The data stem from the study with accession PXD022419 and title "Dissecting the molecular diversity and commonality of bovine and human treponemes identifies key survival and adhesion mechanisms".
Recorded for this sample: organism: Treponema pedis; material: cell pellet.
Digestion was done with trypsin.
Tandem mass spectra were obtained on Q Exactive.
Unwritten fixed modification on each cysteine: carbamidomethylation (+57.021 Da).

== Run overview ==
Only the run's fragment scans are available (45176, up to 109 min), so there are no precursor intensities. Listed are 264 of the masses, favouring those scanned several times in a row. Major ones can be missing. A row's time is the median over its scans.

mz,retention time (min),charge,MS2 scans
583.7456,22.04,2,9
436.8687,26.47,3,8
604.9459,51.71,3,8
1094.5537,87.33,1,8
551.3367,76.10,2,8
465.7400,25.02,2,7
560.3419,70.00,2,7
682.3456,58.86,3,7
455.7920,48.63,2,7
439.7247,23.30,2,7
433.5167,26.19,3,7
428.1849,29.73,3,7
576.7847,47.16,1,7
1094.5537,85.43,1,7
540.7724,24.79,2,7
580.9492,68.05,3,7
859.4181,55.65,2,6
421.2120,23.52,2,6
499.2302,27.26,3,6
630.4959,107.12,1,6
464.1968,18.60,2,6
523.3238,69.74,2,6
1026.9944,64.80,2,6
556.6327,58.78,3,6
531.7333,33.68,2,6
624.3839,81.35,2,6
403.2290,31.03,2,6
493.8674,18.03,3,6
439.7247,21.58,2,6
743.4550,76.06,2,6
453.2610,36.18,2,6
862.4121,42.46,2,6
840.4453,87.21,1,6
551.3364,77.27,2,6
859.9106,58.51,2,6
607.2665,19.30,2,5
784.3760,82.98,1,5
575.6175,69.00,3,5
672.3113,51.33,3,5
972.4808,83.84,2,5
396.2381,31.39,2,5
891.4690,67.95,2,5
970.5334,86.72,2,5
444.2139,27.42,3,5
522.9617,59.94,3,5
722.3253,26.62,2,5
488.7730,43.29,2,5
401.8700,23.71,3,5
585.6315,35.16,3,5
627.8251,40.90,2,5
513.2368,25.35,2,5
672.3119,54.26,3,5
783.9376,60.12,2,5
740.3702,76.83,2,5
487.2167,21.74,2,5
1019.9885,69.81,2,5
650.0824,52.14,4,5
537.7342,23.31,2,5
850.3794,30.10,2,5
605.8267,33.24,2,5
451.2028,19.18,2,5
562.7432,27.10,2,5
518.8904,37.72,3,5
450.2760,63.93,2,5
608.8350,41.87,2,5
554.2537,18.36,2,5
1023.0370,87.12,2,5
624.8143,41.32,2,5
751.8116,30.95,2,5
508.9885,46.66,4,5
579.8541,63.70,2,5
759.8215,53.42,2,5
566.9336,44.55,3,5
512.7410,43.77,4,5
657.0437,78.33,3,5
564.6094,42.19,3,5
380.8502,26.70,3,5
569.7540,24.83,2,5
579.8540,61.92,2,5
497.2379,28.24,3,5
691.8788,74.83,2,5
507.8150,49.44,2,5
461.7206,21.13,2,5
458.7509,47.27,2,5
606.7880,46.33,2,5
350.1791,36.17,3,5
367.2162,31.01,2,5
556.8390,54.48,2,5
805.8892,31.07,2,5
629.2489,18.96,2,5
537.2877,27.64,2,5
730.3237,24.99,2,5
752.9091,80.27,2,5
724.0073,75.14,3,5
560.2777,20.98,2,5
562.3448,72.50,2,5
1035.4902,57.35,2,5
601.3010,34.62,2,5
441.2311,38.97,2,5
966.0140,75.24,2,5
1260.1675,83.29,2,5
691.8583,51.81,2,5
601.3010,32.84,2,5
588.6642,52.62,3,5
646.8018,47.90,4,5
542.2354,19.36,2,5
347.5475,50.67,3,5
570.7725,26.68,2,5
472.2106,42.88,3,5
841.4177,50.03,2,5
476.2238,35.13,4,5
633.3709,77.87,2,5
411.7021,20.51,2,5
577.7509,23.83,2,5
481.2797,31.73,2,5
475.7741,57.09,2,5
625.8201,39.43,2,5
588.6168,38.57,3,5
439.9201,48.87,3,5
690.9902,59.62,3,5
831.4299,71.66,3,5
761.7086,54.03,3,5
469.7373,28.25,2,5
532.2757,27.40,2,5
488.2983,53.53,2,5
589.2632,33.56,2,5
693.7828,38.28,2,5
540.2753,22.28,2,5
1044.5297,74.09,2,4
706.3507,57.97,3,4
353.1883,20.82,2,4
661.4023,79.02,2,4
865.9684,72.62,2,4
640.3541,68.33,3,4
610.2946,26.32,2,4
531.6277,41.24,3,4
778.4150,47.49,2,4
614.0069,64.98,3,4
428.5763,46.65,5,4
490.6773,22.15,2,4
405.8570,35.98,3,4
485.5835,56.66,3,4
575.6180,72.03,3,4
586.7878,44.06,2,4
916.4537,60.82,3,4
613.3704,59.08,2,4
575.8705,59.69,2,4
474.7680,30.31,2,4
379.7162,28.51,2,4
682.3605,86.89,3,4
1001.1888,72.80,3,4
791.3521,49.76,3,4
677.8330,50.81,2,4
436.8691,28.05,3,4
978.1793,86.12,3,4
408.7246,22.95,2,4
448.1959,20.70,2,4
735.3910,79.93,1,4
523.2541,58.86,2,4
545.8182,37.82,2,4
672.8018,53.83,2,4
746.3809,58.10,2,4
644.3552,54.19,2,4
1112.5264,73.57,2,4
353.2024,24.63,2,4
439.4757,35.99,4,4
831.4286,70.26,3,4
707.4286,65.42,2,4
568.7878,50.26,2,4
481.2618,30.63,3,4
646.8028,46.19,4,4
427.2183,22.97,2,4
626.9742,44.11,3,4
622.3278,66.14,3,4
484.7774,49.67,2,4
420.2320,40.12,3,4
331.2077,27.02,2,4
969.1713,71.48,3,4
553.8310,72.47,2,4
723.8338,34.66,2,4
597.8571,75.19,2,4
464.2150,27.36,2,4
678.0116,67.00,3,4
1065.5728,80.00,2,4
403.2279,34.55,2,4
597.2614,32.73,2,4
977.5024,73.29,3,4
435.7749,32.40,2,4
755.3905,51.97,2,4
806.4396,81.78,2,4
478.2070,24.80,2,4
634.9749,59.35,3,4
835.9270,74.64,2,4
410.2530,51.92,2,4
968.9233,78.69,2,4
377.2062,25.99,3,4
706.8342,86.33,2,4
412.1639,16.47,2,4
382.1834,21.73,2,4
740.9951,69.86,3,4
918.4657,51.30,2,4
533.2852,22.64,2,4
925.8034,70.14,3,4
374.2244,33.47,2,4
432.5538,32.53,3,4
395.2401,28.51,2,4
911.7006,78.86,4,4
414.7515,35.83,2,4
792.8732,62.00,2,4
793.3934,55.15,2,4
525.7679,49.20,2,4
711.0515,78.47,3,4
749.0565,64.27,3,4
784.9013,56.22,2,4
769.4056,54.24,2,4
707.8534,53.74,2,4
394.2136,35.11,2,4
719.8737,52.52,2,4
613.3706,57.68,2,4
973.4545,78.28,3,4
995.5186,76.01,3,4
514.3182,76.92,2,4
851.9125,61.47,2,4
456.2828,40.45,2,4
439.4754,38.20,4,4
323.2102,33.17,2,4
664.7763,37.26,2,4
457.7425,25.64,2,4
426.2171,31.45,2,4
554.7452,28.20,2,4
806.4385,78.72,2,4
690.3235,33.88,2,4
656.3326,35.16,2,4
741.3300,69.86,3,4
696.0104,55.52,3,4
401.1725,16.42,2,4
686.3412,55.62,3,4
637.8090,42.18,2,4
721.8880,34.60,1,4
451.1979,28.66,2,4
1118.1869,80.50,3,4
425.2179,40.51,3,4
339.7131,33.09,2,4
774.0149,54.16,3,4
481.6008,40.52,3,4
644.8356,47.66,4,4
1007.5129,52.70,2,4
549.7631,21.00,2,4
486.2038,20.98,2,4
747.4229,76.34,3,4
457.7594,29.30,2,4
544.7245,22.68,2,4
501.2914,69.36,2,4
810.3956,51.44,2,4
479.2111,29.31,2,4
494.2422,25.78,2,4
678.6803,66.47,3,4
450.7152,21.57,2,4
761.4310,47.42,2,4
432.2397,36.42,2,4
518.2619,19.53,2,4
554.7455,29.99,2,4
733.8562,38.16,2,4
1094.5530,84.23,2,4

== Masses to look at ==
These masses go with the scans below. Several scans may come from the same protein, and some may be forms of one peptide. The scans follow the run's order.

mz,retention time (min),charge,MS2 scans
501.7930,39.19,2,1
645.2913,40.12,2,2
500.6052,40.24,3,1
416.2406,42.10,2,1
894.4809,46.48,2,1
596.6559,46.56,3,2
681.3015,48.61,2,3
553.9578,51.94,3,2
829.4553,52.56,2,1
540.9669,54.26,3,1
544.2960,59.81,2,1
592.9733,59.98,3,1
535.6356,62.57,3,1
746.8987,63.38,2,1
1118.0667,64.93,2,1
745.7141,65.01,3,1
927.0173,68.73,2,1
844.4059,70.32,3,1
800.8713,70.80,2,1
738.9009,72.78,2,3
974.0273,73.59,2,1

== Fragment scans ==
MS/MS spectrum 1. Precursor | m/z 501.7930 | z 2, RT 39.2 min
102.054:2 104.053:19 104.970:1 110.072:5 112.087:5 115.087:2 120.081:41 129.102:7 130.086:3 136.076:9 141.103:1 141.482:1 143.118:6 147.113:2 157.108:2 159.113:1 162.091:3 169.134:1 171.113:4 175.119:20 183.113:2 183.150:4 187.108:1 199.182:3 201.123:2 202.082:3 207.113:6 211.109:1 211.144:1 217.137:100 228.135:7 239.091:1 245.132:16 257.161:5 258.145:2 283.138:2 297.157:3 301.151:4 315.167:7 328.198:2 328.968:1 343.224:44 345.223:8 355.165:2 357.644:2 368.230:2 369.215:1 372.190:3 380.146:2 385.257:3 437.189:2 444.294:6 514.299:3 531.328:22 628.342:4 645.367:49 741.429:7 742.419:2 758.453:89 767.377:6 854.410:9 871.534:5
Best match: MILNSVAVR
Probability correct: 0.99
From: Glyoxalase (TPE_1416, S6A3W5, Treponema pedis)
Assignments: 175.12 y1, 345.22 y3, 444.29 y4, 531.33 y5, 645.37 y6, 758.45 y7, 871.53 y8, 245.13 b2, 157.11 y1-H2O, 257.16 y2-NH3, 328.20 y3-NH3, 514.30 y5-NH3, 628.34 y6-NH3, 741.43 y7-NH3, 217.14 a2, 143.12 int. VA-CO, 159.11 int. SV-CO, 171.11 int. VA, 187.11 int. SV, 202.08 int. NS, 228.14 int. LN, 258.15 int. SVA, 283.14 int. NSV-H2O, 297.16 int. LNS-H2O, 301.15 int. NSV, 315.17 int. LNS, 372.19 int. NSVA, 104.05 imm(M), 112.09 imm(R-NH3)

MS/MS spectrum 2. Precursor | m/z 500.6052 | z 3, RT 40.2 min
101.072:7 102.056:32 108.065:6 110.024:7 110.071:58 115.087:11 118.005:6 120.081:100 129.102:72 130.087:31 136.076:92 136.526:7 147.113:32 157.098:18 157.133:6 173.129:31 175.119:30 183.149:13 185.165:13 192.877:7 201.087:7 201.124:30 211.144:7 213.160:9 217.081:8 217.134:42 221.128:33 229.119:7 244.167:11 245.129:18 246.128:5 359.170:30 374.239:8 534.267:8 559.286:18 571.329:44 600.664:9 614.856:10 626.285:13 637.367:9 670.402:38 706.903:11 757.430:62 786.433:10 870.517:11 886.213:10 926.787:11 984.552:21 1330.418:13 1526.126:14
Best match: VGDPFNLSVGNRPK
Probability correct: 0.99
From: Flagellar motor switch protein FliM (fliM, S5ZSN7, Treponema pedis)
Assignments: 147.11 y1, 244.17 y2, 571.33 y5, 670.40 y6, 757.43 y7, 870.52 y8, 984.55 y9, 614.86 y11++, 157.10 b2, 130.09 y1-NH3, 129.10 a2, 173.13 int. LS-CO, 201.12 int. LS, 217.13 int. PF-CO, 245.13 int. PF, 359.17 int. PFN, 559.29 int. PFNLS, 120.08 imm(F)

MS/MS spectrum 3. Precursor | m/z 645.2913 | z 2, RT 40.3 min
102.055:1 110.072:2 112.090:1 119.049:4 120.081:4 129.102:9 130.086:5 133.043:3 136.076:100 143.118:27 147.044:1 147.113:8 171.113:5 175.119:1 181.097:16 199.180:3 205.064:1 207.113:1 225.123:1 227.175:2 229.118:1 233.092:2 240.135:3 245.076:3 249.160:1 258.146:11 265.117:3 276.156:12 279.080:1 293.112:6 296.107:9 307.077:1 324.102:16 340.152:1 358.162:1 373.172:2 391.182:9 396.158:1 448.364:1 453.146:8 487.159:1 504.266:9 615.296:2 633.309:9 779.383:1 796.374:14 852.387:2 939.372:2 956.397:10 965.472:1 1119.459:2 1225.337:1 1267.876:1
Best match: unassigned

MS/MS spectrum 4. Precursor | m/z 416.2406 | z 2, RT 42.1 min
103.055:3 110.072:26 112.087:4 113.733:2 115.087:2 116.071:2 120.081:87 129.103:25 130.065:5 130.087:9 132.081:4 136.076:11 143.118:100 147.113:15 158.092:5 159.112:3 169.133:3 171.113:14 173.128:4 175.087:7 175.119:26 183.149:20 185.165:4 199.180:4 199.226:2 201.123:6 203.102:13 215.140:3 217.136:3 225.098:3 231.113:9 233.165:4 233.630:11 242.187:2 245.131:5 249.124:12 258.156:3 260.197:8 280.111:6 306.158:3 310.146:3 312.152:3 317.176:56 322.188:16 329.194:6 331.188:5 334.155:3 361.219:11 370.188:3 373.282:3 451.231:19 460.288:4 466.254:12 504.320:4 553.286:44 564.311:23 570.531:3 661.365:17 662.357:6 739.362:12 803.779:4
Best match: GIPIEFR
Probability correct: 0.98
From: PD-(D/E)XK endonuclease-like domain-containing protein (TPE_0620, S6A306, Treponema pedis)
Assignments: 175.12 y1, 322.19 y2, 451.23 y3, 564.31 y4, 661.37 y5, 331.19 y5++, 171.11 b2, 158.09 y1-NH3, 143.12 a2, 112.09 imm(R-NH3), 120.08 imm(F)

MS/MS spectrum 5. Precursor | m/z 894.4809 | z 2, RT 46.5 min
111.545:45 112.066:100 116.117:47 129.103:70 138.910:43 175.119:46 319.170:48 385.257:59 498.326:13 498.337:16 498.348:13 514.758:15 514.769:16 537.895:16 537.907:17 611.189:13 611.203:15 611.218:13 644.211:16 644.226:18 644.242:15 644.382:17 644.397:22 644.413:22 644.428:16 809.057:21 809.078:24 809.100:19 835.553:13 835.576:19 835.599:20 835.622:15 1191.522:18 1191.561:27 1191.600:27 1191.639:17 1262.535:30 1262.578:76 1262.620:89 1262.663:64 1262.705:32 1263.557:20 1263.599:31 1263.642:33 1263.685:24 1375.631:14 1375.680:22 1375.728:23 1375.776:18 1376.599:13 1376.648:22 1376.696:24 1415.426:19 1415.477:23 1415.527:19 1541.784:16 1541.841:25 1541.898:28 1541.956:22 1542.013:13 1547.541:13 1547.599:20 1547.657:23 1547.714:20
Best match: KGNIIASSEEDLIVGSR
Probability correct: 0.90
From: Thioredoxin domain-containing protein (TPE_2389, S6A1R6, Treponema pedis)
Assignments: 175.12 y1, 319.17 y3, 644.41 y6, 1191.60 y11, 1262.62 y12, 1375.73 y13

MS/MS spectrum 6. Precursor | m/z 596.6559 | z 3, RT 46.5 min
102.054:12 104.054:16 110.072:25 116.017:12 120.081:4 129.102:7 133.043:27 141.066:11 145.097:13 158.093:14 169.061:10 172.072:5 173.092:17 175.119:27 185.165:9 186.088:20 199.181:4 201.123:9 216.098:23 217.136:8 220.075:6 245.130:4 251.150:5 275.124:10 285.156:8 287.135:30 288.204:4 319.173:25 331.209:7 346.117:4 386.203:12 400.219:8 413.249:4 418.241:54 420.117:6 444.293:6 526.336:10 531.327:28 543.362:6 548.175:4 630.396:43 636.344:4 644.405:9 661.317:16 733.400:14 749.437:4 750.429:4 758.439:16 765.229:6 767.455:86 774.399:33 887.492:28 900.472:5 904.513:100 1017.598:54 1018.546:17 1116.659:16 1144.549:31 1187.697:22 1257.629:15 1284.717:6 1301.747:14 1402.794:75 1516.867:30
The same neutral mass as scan 5, at another charge and at about the same time. Recurring here: that scan's y1, y3 and y6.
Best match: KGNIIASSEEDLIVGSR
Probability correct: 0.99
From: Thioredoxin domain-containing protein (TPE_2389, S6A1R6, Treponema pedis)
Assignments: 175.12 y1, 319.17 y3, 418.24 y4, 531.33 y5, 644.41 y6, 413.25 b4, 526.34 b5, 900.47 b9, 1144.55 b11, 1257.63 b12, 158.09 y1-NH3, 102.05 imm(E)

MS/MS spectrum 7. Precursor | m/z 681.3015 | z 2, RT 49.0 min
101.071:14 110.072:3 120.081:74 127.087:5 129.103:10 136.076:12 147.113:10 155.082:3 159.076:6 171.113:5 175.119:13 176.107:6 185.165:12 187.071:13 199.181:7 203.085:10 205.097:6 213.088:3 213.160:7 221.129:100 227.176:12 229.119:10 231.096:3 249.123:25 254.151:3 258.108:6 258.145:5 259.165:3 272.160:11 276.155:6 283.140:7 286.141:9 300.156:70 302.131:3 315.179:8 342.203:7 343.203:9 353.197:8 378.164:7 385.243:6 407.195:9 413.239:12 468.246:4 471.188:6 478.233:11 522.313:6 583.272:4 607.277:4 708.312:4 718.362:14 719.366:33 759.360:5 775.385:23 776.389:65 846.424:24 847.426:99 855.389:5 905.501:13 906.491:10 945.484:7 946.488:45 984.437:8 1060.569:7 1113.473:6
Best match: TFEEFTEAMEK
Probability correct: 0.99
From: Thioredoxin domain-containing protein (TPE_2389, S6A1R6, Treponema pedis)
Assignments: 147.11 y1, 276.16 y2, 407.20 y3, 478.23 y4, 607.28 y5, 708.31 y6, 855.39 y7, 984.44 y8, 1113.47 y9, 249.12 b2, 378.16 b3, 129.10 y1-H2O, 258.15 y2-H2O, 221.13 a2, 120.08 imm(F)

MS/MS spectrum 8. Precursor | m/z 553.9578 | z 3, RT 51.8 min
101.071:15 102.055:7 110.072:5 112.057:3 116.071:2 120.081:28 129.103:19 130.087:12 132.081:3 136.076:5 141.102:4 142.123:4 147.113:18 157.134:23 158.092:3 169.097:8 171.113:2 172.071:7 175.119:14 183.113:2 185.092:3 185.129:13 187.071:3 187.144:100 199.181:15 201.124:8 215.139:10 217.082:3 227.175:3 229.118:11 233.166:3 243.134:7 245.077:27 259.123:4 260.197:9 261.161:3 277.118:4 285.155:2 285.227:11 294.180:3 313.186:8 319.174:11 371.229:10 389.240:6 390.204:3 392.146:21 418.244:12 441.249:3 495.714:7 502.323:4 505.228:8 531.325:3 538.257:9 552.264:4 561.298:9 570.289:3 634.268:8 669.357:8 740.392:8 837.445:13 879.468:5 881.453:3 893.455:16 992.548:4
Compared with scan 6, the neutral mass is about 128.09 Da lighter. The peaks in common include that scan's y1, y3, y4 and y5. Shifted by that mass: scan 6's b4 to 285.16 (b3 here).
Best match: GNIIASSEEDLIVGSR
Probability correct: 0.90
From: Thioredoxin domain-containing protein (TPE_2389, S6A1R6, Treponema pedis)
Assignments: 175.12 y1, 319.17 y3, 418.24 y4, 531.33 y5, 172.07 b2, 285.16 b3, 158.09 y1-NH3, 102.06 imm(E)

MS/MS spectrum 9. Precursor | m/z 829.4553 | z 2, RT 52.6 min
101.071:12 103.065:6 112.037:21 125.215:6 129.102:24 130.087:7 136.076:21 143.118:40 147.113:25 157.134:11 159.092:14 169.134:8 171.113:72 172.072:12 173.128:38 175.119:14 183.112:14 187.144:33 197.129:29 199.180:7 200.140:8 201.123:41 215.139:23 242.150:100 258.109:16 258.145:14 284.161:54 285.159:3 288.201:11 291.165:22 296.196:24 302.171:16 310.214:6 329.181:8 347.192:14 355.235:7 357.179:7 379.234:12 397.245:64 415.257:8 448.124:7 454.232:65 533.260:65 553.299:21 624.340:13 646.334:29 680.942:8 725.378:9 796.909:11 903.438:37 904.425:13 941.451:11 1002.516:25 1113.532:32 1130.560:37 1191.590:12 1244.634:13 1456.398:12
Best match: ISLTIQVEQIGEAEK
Probability correct: 0.99
From: Glyoxalase (TPE_1416, S6A3W5, Treponema pedis)
Assignments: 147.11 y1, 347.19 y3, 533.26 y5, 646.33 y6, 903.44 y8, 1002.52 y9, 1130.56 y10, 201.12 b2, 415.26 b4, 129.10 y1-H2O, 130.09 y1-NH3, 258.15 y2-H2O, 329.18 y3-H2O, 1113.53 y10-NH3, 183.11 b2-H2O, 296.20 b3-H2O, 397.25 b4-H2O, 173.13 a2, 258.11 int. GEA, 284.16 int. SLT-H2O, 302.17 int. SLT, 357.18 int. QVE, 101.07 imm(Q)
Probable co-eluting peptide: GLALSSWSETAVYGSK, 2+, precursor 828.42. Ions: 171.11 b2, 242.15 b3, 291.17 y3, 355.24 b4, 454.23 y4, 553.30 y5, 725.38 y7, 941.45 y9

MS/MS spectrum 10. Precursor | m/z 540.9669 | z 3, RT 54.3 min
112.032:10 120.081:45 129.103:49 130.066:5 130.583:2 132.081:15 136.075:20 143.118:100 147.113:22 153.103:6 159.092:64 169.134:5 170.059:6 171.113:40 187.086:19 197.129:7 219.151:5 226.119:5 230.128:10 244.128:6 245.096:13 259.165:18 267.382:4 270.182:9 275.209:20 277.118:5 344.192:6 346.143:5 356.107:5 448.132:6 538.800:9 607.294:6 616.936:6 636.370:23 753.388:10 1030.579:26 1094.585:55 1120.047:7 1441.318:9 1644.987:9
Best match: GLVAWPM[+15.9949]TIFVDKK
Probability correct: 0.90
From: Thioredoxin domain-containing protein (TPE_2389, S6A1R6, Treponema pedis)
Assignments: 147.11 y1, 275.21 y2, 636.37 y5, 1094.59 y9, 171.11 b2, 270.18 b3, 129.10 y1-H2O, 538.80 y9-H2O++, 153.10 b2-H2O, 143.12 a2, 244.13 int. DK, 245.10 int. PM[+15.9949], 346.14 int. PM[+15.9949]T, 120.08 imm(F), 159.09 imm(W)

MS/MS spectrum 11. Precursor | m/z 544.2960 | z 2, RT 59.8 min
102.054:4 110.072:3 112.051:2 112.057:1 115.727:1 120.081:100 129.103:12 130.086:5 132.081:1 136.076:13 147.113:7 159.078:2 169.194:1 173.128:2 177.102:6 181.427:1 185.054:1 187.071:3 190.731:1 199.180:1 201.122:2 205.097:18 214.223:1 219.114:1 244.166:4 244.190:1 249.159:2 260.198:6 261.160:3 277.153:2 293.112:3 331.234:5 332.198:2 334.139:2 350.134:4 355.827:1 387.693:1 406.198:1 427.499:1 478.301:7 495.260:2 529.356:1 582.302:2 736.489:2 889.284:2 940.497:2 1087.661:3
Best match: FGEYLFALK
Probability correct: 0.99
From: Uncharacterized protein (TPE_1525, S5ZUX7, Treponema pedis)
Assignments: 147.11 y1, 260.20 y2, 331.23 y3, 478.30 y4, 205.10 b2, 334.14 b3, 129.10 y1-H2O, 130.09 y1-NH3, 177.10 a2, 159.08 int. GE-CO, 187.07 int. GE, 219.11 int. FA, 249.16 int. YL-CO, 261.16 int. LF, 277.15 int. YL, 293.11 int. EY, 332.20 int. LFA, 350.13 int. GEY, 406.20 int. EYL, 495.26 int. YLFA, 102.05 imm(E), 120.08 imm(F), 136.08 imm(Y)

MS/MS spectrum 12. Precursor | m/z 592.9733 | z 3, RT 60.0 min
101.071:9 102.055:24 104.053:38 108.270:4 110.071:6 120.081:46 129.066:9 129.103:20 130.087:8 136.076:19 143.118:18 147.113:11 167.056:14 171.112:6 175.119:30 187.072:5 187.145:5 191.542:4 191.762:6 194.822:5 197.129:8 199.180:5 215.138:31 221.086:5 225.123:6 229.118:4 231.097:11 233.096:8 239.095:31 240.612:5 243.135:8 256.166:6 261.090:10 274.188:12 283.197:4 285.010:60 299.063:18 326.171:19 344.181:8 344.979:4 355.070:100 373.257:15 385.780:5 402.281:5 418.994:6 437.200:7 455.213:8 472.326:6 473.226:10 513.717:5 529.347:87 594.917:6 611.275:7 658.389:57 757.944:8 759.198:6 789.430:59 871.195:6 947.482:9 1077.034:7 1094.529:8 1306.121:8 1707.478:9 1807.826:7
Best match: ELTEIESSVMEGVVVR
Probability correct: 0.99
From: Flagellar motor switch protein FliM (fliM, S5ZSN7, Treponema pedis)
Assignments: 175.12 y1, 274.19 y2, 373.26 y3, 472.33 y4, 529.35 y5, 658.39 y6, 789.43 y7, 243.14 b2, 344.18 b3, 473.23 b4, 225.12 b2-H2O, 326.17 b3-H2O, 455.21 b4-H2O, 102.06 a1, 215.14 a2, 187.07 int. EG, 231.10 int. TE, 233.10 int. ME-CO, 256.17 int. GVV, 261.09 int. ME, 104.05 imm(M)

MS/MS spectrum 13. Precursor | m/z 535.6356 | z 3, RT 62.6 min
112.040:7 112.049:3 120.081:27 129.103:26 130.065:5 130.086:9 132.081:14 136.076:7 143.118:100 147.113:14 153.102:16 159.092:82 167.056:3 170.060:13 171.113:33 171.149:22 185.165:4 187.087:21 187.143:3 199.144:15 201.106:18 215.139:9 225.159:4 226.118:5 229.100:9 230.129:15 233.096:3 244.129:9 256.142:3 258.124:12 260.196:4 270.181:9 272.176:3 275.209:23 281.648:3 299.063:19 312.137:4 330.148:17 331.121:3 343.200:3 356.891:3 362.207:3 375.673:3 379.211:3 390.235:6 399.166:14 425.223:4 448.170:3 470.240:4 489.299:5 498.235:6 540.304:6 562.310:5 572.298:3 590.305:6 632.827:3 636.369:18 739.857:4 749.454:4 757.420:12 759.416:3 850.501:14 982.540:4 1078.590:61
Compared with scan 10, the neutral mass is about 15.99 Da lighter. Shared peaks include scan 10's b2, b3, y1, y2 and y5. Moved by the same mass: that scan's y9 to 1078.59.
Best match: GLVAWPMTIFVDKK
Probability correct: 0.99
From: Thioredoxin domain-containing protein (TPE_2389, S6A1R6, Treponema pedis)
Assignments: 147.11 y1, 275.21 y2, 390.24 y3, 489.30 y4, 636.37 y5, 749.45 y6, 850.50 y7, 1078.59 y9, 171.11 b2, 270.18 b3, 129.10 y1-H2O, 130.09 y1-NH3, 153.10 b2-H2O, 143.12 a2, 187.14 int. TI-CO, 201.11 int. PM-CO, 215.14 int. TI, 229.10 int. PM, 230.13 int. AW-CO, 233.10 int. MT, 244.13 int. DK, 258.12 int. AW, 312.14 int. PMT-H2O, 330.15 int. PMT, 343.20 int. VDK, 362.21 int. TIF, 120.08 imm(F), 159.09 imm(W)

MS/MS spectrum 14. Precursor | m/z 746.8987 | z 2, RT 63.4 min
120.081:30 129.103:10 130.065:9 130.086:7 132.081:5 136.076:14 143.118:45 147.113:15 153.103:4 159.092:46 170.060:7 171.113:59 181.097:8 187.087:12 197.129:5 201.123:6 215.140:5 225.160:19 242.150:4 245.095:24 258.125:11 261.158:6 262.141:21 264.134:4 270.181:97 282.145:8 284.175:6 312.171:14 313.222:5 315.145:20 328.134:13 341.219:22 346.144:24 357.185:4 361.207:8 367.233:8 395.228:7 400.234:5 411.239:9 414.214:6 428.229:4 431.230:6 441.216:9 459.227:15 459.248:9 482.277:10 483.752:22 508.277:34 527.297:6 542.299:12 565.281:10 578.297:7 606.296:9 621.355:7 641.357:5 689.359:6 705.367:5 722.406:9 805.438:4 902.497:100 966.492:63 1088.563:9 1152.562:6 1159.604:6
Compared with scan 10, this peptide measures about 128.10 Da lighter. Shared peaks include that scan's b2, b3 and y1. Shifted by that mass: that scan's y5 to 508.28 (y4 here), y9 to 966.49 (y8 here).
Best match: GLVAWPM[+15.9949]TIFVDK
Probability correct: 0.99
From: Thioredoxin domain-containing protein (TPE_2389, S6A1R6, Treponema pedis)
Assignments: 147.11 y1, 262.14 y2, 361.21 y3, 508.28 y4, 621.36 y5, 722.41 y6, 966.49 y8, 483.75 y8++, 171.11 b2, 270.18 b3, 341.22 b4, 527.30 b5, 129.10 y1-H2O, 130.09 y1-NH3, 902.50 y8-CH4SO, 153.10 b2-H2O, 143.12 a2, 313.22 a4, 197.13 int. TI-H2O, 215.14 int. TI, 245.10 int. PM[+15.9949], 258.13 int. AW, 261.16 int. IF, 328.13 int. PM[+15.9949]T-H2O, 346.14 int. PM[+15.9949]T, 459.23 int. PM[+15.9949]TI, 606.30 int. PM[+15.9949]TIF, 705.37 int. PM[+15.9949]TIFV, 120.08 imm(F), 159.09 imm(W)

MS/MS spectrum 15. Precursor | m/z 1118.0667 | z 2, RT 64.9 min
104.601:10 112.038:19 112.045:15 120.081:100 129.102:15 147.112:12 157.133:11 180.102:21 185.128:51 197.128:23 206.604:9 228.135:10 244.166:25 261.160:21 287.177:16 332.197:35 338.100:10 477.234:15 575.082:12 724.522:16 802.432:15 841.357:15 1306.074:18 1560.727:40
Best match: IAFLTEPESGMNLELISNEK
Probability correct: 0.90
From: Glyoxalase (TPE_1416, S6A3W5, Treponema pedis)
Assignments: 147.11 y1, 477.23 y4, 185.13 b2, 332.20 b3, 129.10 y1-H2O, 157.13 a2, 228.14 int. NL, 261.16 int. FL, 120.08 imm(F)

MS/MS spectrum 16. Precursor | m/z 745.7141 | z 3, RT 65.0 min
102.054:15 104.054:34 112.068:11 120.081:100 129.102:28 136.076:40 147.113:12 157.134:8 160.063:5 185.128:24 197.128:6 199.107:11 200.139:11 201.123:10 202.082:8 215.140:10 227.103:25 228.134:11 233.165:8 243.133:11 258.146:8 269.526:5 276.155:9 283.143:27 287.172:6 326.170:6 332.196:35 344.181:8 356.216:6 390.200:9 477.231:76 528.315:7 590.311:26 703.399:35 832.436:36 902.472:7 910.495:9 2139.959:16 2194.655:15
The same neutral mass as scan 15, in a different charge state and at about the same time. Shared peaks include that scan's b2, b3, y1 and y4.
Best match: IAFLTEPESGMNLELISNEK
Probability correct: 0.90
From: Glyoxalase (TPE_1416, S6A3W5, Treponema pedis)
Assignments: 147.11 y1, 276.16 y2, 390.20 y3, 477.23 y4, 590.31 y5, 703.40 y6, 832.44 y7, 185.13 b2, 332.20 b3, 129.10 y1-H2O, 258.15 y2-H2O, 528.32 b5-H2O, 157.13 a2, 197.13 int. LT-H2O, 199.11 int. EP-CO, 200.14 int. NL-CO, 201.12 int. IS, 202.08 int. SN, 215.14 int. LT, 227.10 int. EP, 228.13 int. NL, 243.13 int. LE, 326.17 int. LTE-H2O, 344.18 int. LTE, 356.22 int. LEL, 102.05 imm(E), 104.05 imm(M), 120.08 imm(F)

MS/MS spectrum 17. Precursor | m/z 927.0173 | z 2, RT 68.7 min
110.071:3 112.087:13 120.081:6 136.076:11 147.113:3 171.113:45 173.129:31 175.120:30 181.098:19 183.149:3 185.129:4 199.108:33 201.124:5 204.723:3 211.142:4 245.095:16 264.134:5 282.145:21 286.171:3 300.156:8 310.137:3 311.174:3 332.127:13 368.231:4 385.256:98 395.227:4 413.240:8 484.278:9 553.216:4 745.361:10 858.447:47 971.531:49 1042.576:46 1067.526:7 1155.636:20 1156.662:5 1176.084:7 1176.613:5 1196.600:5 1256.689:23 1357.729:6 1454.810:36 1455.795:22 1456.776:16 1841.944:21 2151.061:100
Best match: SIPTPTTLAIINMDPLR
Probability correct: 0.99
From: Flagellar motor switch protein FliM (fliM, S5ZSN7, Treponema pedis)
Assignments: 175.12 y1, 385.26 y3, 745.36 y6, 858.45 y7, 971.53 y8, 1042.58 y9, 1155.64 y10, 1256.69 y11, 1357.73 y12, 1454.81 y13, 201.12 b2, 368.23 y3-NH3, 173.13 a2, 171.11 int. PT-CO, 181.10 int. PT-H2O, 183.15 int. IP-CO, 185.13 int. LA, 199.11 int. PT, 211.14 int. IP, 282.15 int. TPT-H2O, 300.16 int. TPT, 413.24 int. PTTL, 484.28 int. PTTLA, 112.09 imm(R-NH3)

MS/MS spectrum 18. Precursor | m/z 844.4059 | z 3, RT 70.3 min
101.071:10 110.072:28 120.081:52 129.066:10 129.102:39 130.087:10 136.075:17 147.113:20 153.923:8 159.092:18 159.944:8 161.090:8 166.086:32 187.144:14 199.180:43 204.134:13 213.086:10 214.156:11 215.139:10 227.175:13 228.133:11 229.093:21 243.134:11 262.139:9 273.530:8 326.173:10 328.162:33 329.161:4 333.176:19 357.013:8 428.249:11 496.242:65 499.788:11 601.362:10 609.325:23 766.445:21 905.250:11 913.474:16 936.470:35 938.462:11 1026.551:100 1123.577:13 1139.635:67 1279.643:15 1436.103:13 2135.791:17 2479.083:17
Best match: unknown

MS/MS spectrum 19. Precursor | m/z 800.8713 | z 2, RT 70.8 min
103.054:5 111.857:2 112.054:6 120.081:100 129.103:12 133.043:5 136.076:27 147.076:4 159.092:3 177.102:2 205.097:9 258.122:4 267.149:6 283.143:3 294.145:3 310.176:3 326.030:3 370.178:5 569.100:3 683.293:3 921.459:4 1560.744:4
Best match: KFEDYLNSYFFGA
Probability correct: 0.85
From: Uncharacterized protein (TPE_1525, S5ZUX7, Treponema pedis)
Assignments: 147.08 y2, 294.15 y3, 683.29 b5, 177.10 int. FG-CO, 205.10 int. FG, 120.08 imm(F), 136.08 imm(Y)

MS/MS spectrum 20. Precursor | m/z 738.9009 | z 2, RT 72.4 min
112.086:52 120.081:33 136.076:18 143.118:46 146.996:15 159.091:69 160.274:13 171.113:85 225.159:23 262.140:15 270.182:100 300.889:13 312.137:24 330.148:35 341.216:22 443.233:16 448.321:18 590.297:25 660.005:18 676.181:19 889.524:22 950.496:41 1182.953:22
Compared with scan 14, the neutral mass is about 16.00 Da lighter. Shared peaks include scan 14's b2, b3, b4 and y2. Shifted by that mass: that scan's y8 to 950.50.
Best match: GLVAWPMTIFVDK
Probability correct: 0.90
From: Thioredoxin domain-containing protein (TPE_2389, S6A1R6, Treponema pedis)
Assignments: 262.14 y2, 950.50 y8, 171.11 b2, 270.18 b3, 341.22 b4, 143.12 a2, 312.14 int. PMT-H2O, 330.15 int. PMT, 443.23 int. PMTI, 120.08 imm(F), 159.09 imm(W)

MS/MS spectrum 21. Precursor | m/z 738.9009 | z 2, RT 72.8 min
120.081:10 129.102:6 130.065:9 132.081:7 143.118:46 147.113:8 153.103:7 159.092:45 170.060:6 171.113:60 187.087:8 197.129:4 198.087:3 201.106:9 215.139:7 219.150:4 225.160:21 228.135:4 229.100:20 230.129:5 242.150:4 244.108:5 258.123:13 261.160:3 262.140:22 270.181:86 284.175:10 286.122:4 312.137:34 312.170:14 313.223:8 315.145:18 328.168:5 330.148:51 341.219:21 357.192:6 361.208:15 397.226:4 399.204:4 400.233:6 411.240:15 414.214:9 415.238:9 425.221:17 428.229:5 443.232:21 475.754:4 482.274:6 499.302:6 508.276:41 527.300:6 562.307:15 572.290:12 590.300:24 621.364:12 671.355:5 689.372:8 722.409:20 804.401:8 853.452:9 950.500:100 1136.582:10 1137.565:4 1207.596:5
The same precursor as scan 20 and at about the same time. The peaks in common include scan 20's b2, b3, b4, y2 and y8.
Best match: GLVAWPMTIFVDK
Probability correct: 0.99
From: Thioredoxin domain-containing protein (TPE_2389, S6A1R6, Treponema pedis)
Assignments: 147.11 y1, 262.14 y2, 361.21 y3, 508.28 y4, 621.36 y5, 722.41 y6, 853.45 y7, 950.50 y8, 475.75 y8++, 1136.58 y9, 171.11 b2, 270.18 b3, 341.22 b4, 527.30 b5, 129.10 y1-H2O, 153.10 b2-H2O, 143.12 a2, 313.22 a4, 499.30 a5, 197.13 int. TI-H2O, 201.11 int. PM-CO, 215.14 int. TI, 229.10 int. PM, 230.13 int. AW-CO, 258.12 int. AW, 261.16 int. IF, 312.14 int. PMT-H2O, 330.15 int. PMT, 357.19 int. VAW, 443.23 int. PMTI, 590.30 int. PMTIF, 689.37 int. PMTIFV, 120.08 imm(F), 159.09 imm(W)

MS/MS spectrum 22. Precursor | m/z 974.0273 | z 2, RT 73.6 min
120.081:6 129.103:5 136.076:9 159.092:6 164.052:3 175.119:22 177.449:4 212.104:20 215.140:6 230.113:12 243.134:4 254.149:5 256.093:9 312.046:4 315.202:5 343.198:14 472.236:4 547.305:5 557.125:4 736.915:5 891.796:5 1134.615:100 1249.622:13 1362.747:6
Best match: ASALLEIDPSVTFSIIDR
Probability correct: 0.90
From: Flagellar motor switch protein FliM (fliM, S5ZSN7, Treponema pedis)
Assignments: 175.12 y1, 1134.62 y10, 230.11 b3, 343.20 b4, 212.10 b3-H2O, 315.20 a4, 215.14 int. LE-CO, 243.13 int. LE, 120.08 imm(F)

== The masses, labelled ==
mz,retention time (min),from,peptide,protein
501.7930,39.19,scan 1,MILNSVAVR,Glyoxalase (S6A3W5)
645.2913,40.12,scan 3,unlabelled,-
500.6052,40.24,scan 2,VGDPFNLSVGNRPK,fliM
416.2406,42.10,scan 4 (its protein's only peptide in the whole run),GIPIEFR,PD-(D/E)XK endonuclease-like domain-containing protein (S6A306) (rests on one peptide)
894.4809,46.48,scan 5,KGNIIASSEEDLIVGSR,Thioredoxin domain-containing protein (S6A1R6)
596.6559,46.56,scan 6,KGNIIASSEEDLIVGSR,Thioredoxin domain-containing protein (S6A1R6)
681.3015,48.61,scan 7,TFEEFTEAMEK,Thioredoxin domain-containing protein (S6A1R6)
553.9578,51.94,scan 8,GNIIASSEEDLIVGSR,Thioredoxin domain-containing protein (S6A1R6)
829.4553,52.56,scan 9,ISLTIQVEQIGEAEK,Glyoxalase (S6A3W5)
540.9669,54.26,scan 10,GLVAWPM[+15.9949]TIFVDKK,Thioredoxin domain-containing protein (S6A1R6)
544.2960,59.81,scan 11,FGEYLFALK,Uncharacterized protein (S5ZUX7)
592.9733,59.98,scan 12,ELTEIESSVMEGVVVR,fliM
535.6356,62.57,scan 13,GLVAWPMTIFVDKK,Thioredoxin domain-containing protein (S6A1R6)
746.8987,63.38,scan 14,GLVAWPM[+15.9949]TIFVDK,Thioredoxin domain-containing protein (S6A1R6)
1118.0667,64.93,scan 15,IAFLTEPESGMNLELISNEK,Glyoxalase (S6A3W5)
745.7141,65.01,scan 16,IAFLTEPESGMNLELISNEK,Glyoxalase (S6A3W5)
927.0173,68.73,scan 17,SIPTPTTLAIINMDPLR,fliM
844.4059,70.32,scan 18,unlabelled,-
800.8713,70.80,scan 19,KFEDYLNSYFFGA,Uncharacterized protein (S5ZUX7)
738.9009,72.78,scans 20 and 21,GLVAWPMTIFVDK,Thioredoxin domain-containing protein (S6A1R6)
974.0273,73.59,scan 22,ASALLEIDPSVTFSIIDR,fliM

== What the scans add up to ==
- Scans 1, 9, 15 and 16: 3 peptides of Glyoxalase (TPE_1416, S6A3W5, Treponema pedis). These scans cover residues 17-25, 56-75 and 84-98 of its 139 residues.
- Scans 2, 12, 17 and 22: 4 peptides of Flagellar motor switch protein FliM (fliM, S5ZSN7, Treponema pedis). These scans cover residues 96-130, 144-159 and 291-304 of its 344 residues.
- Scans 5, 6, 7, 8, 10, 13, 14, 20 and 21: 5 peptides of Thioredoxin domain-containing protein (TPE_2389, S6A1R6, Treponema pedis). These scans cover residues 313-353 of its 360 residues.
- Scans 11 and 19: 2 peptides of Uncharacterized protein (TPE_1525, S5ZUX7, Treponema pedis). These scans cover residues 75-83 and 88-100 of its 100 residues.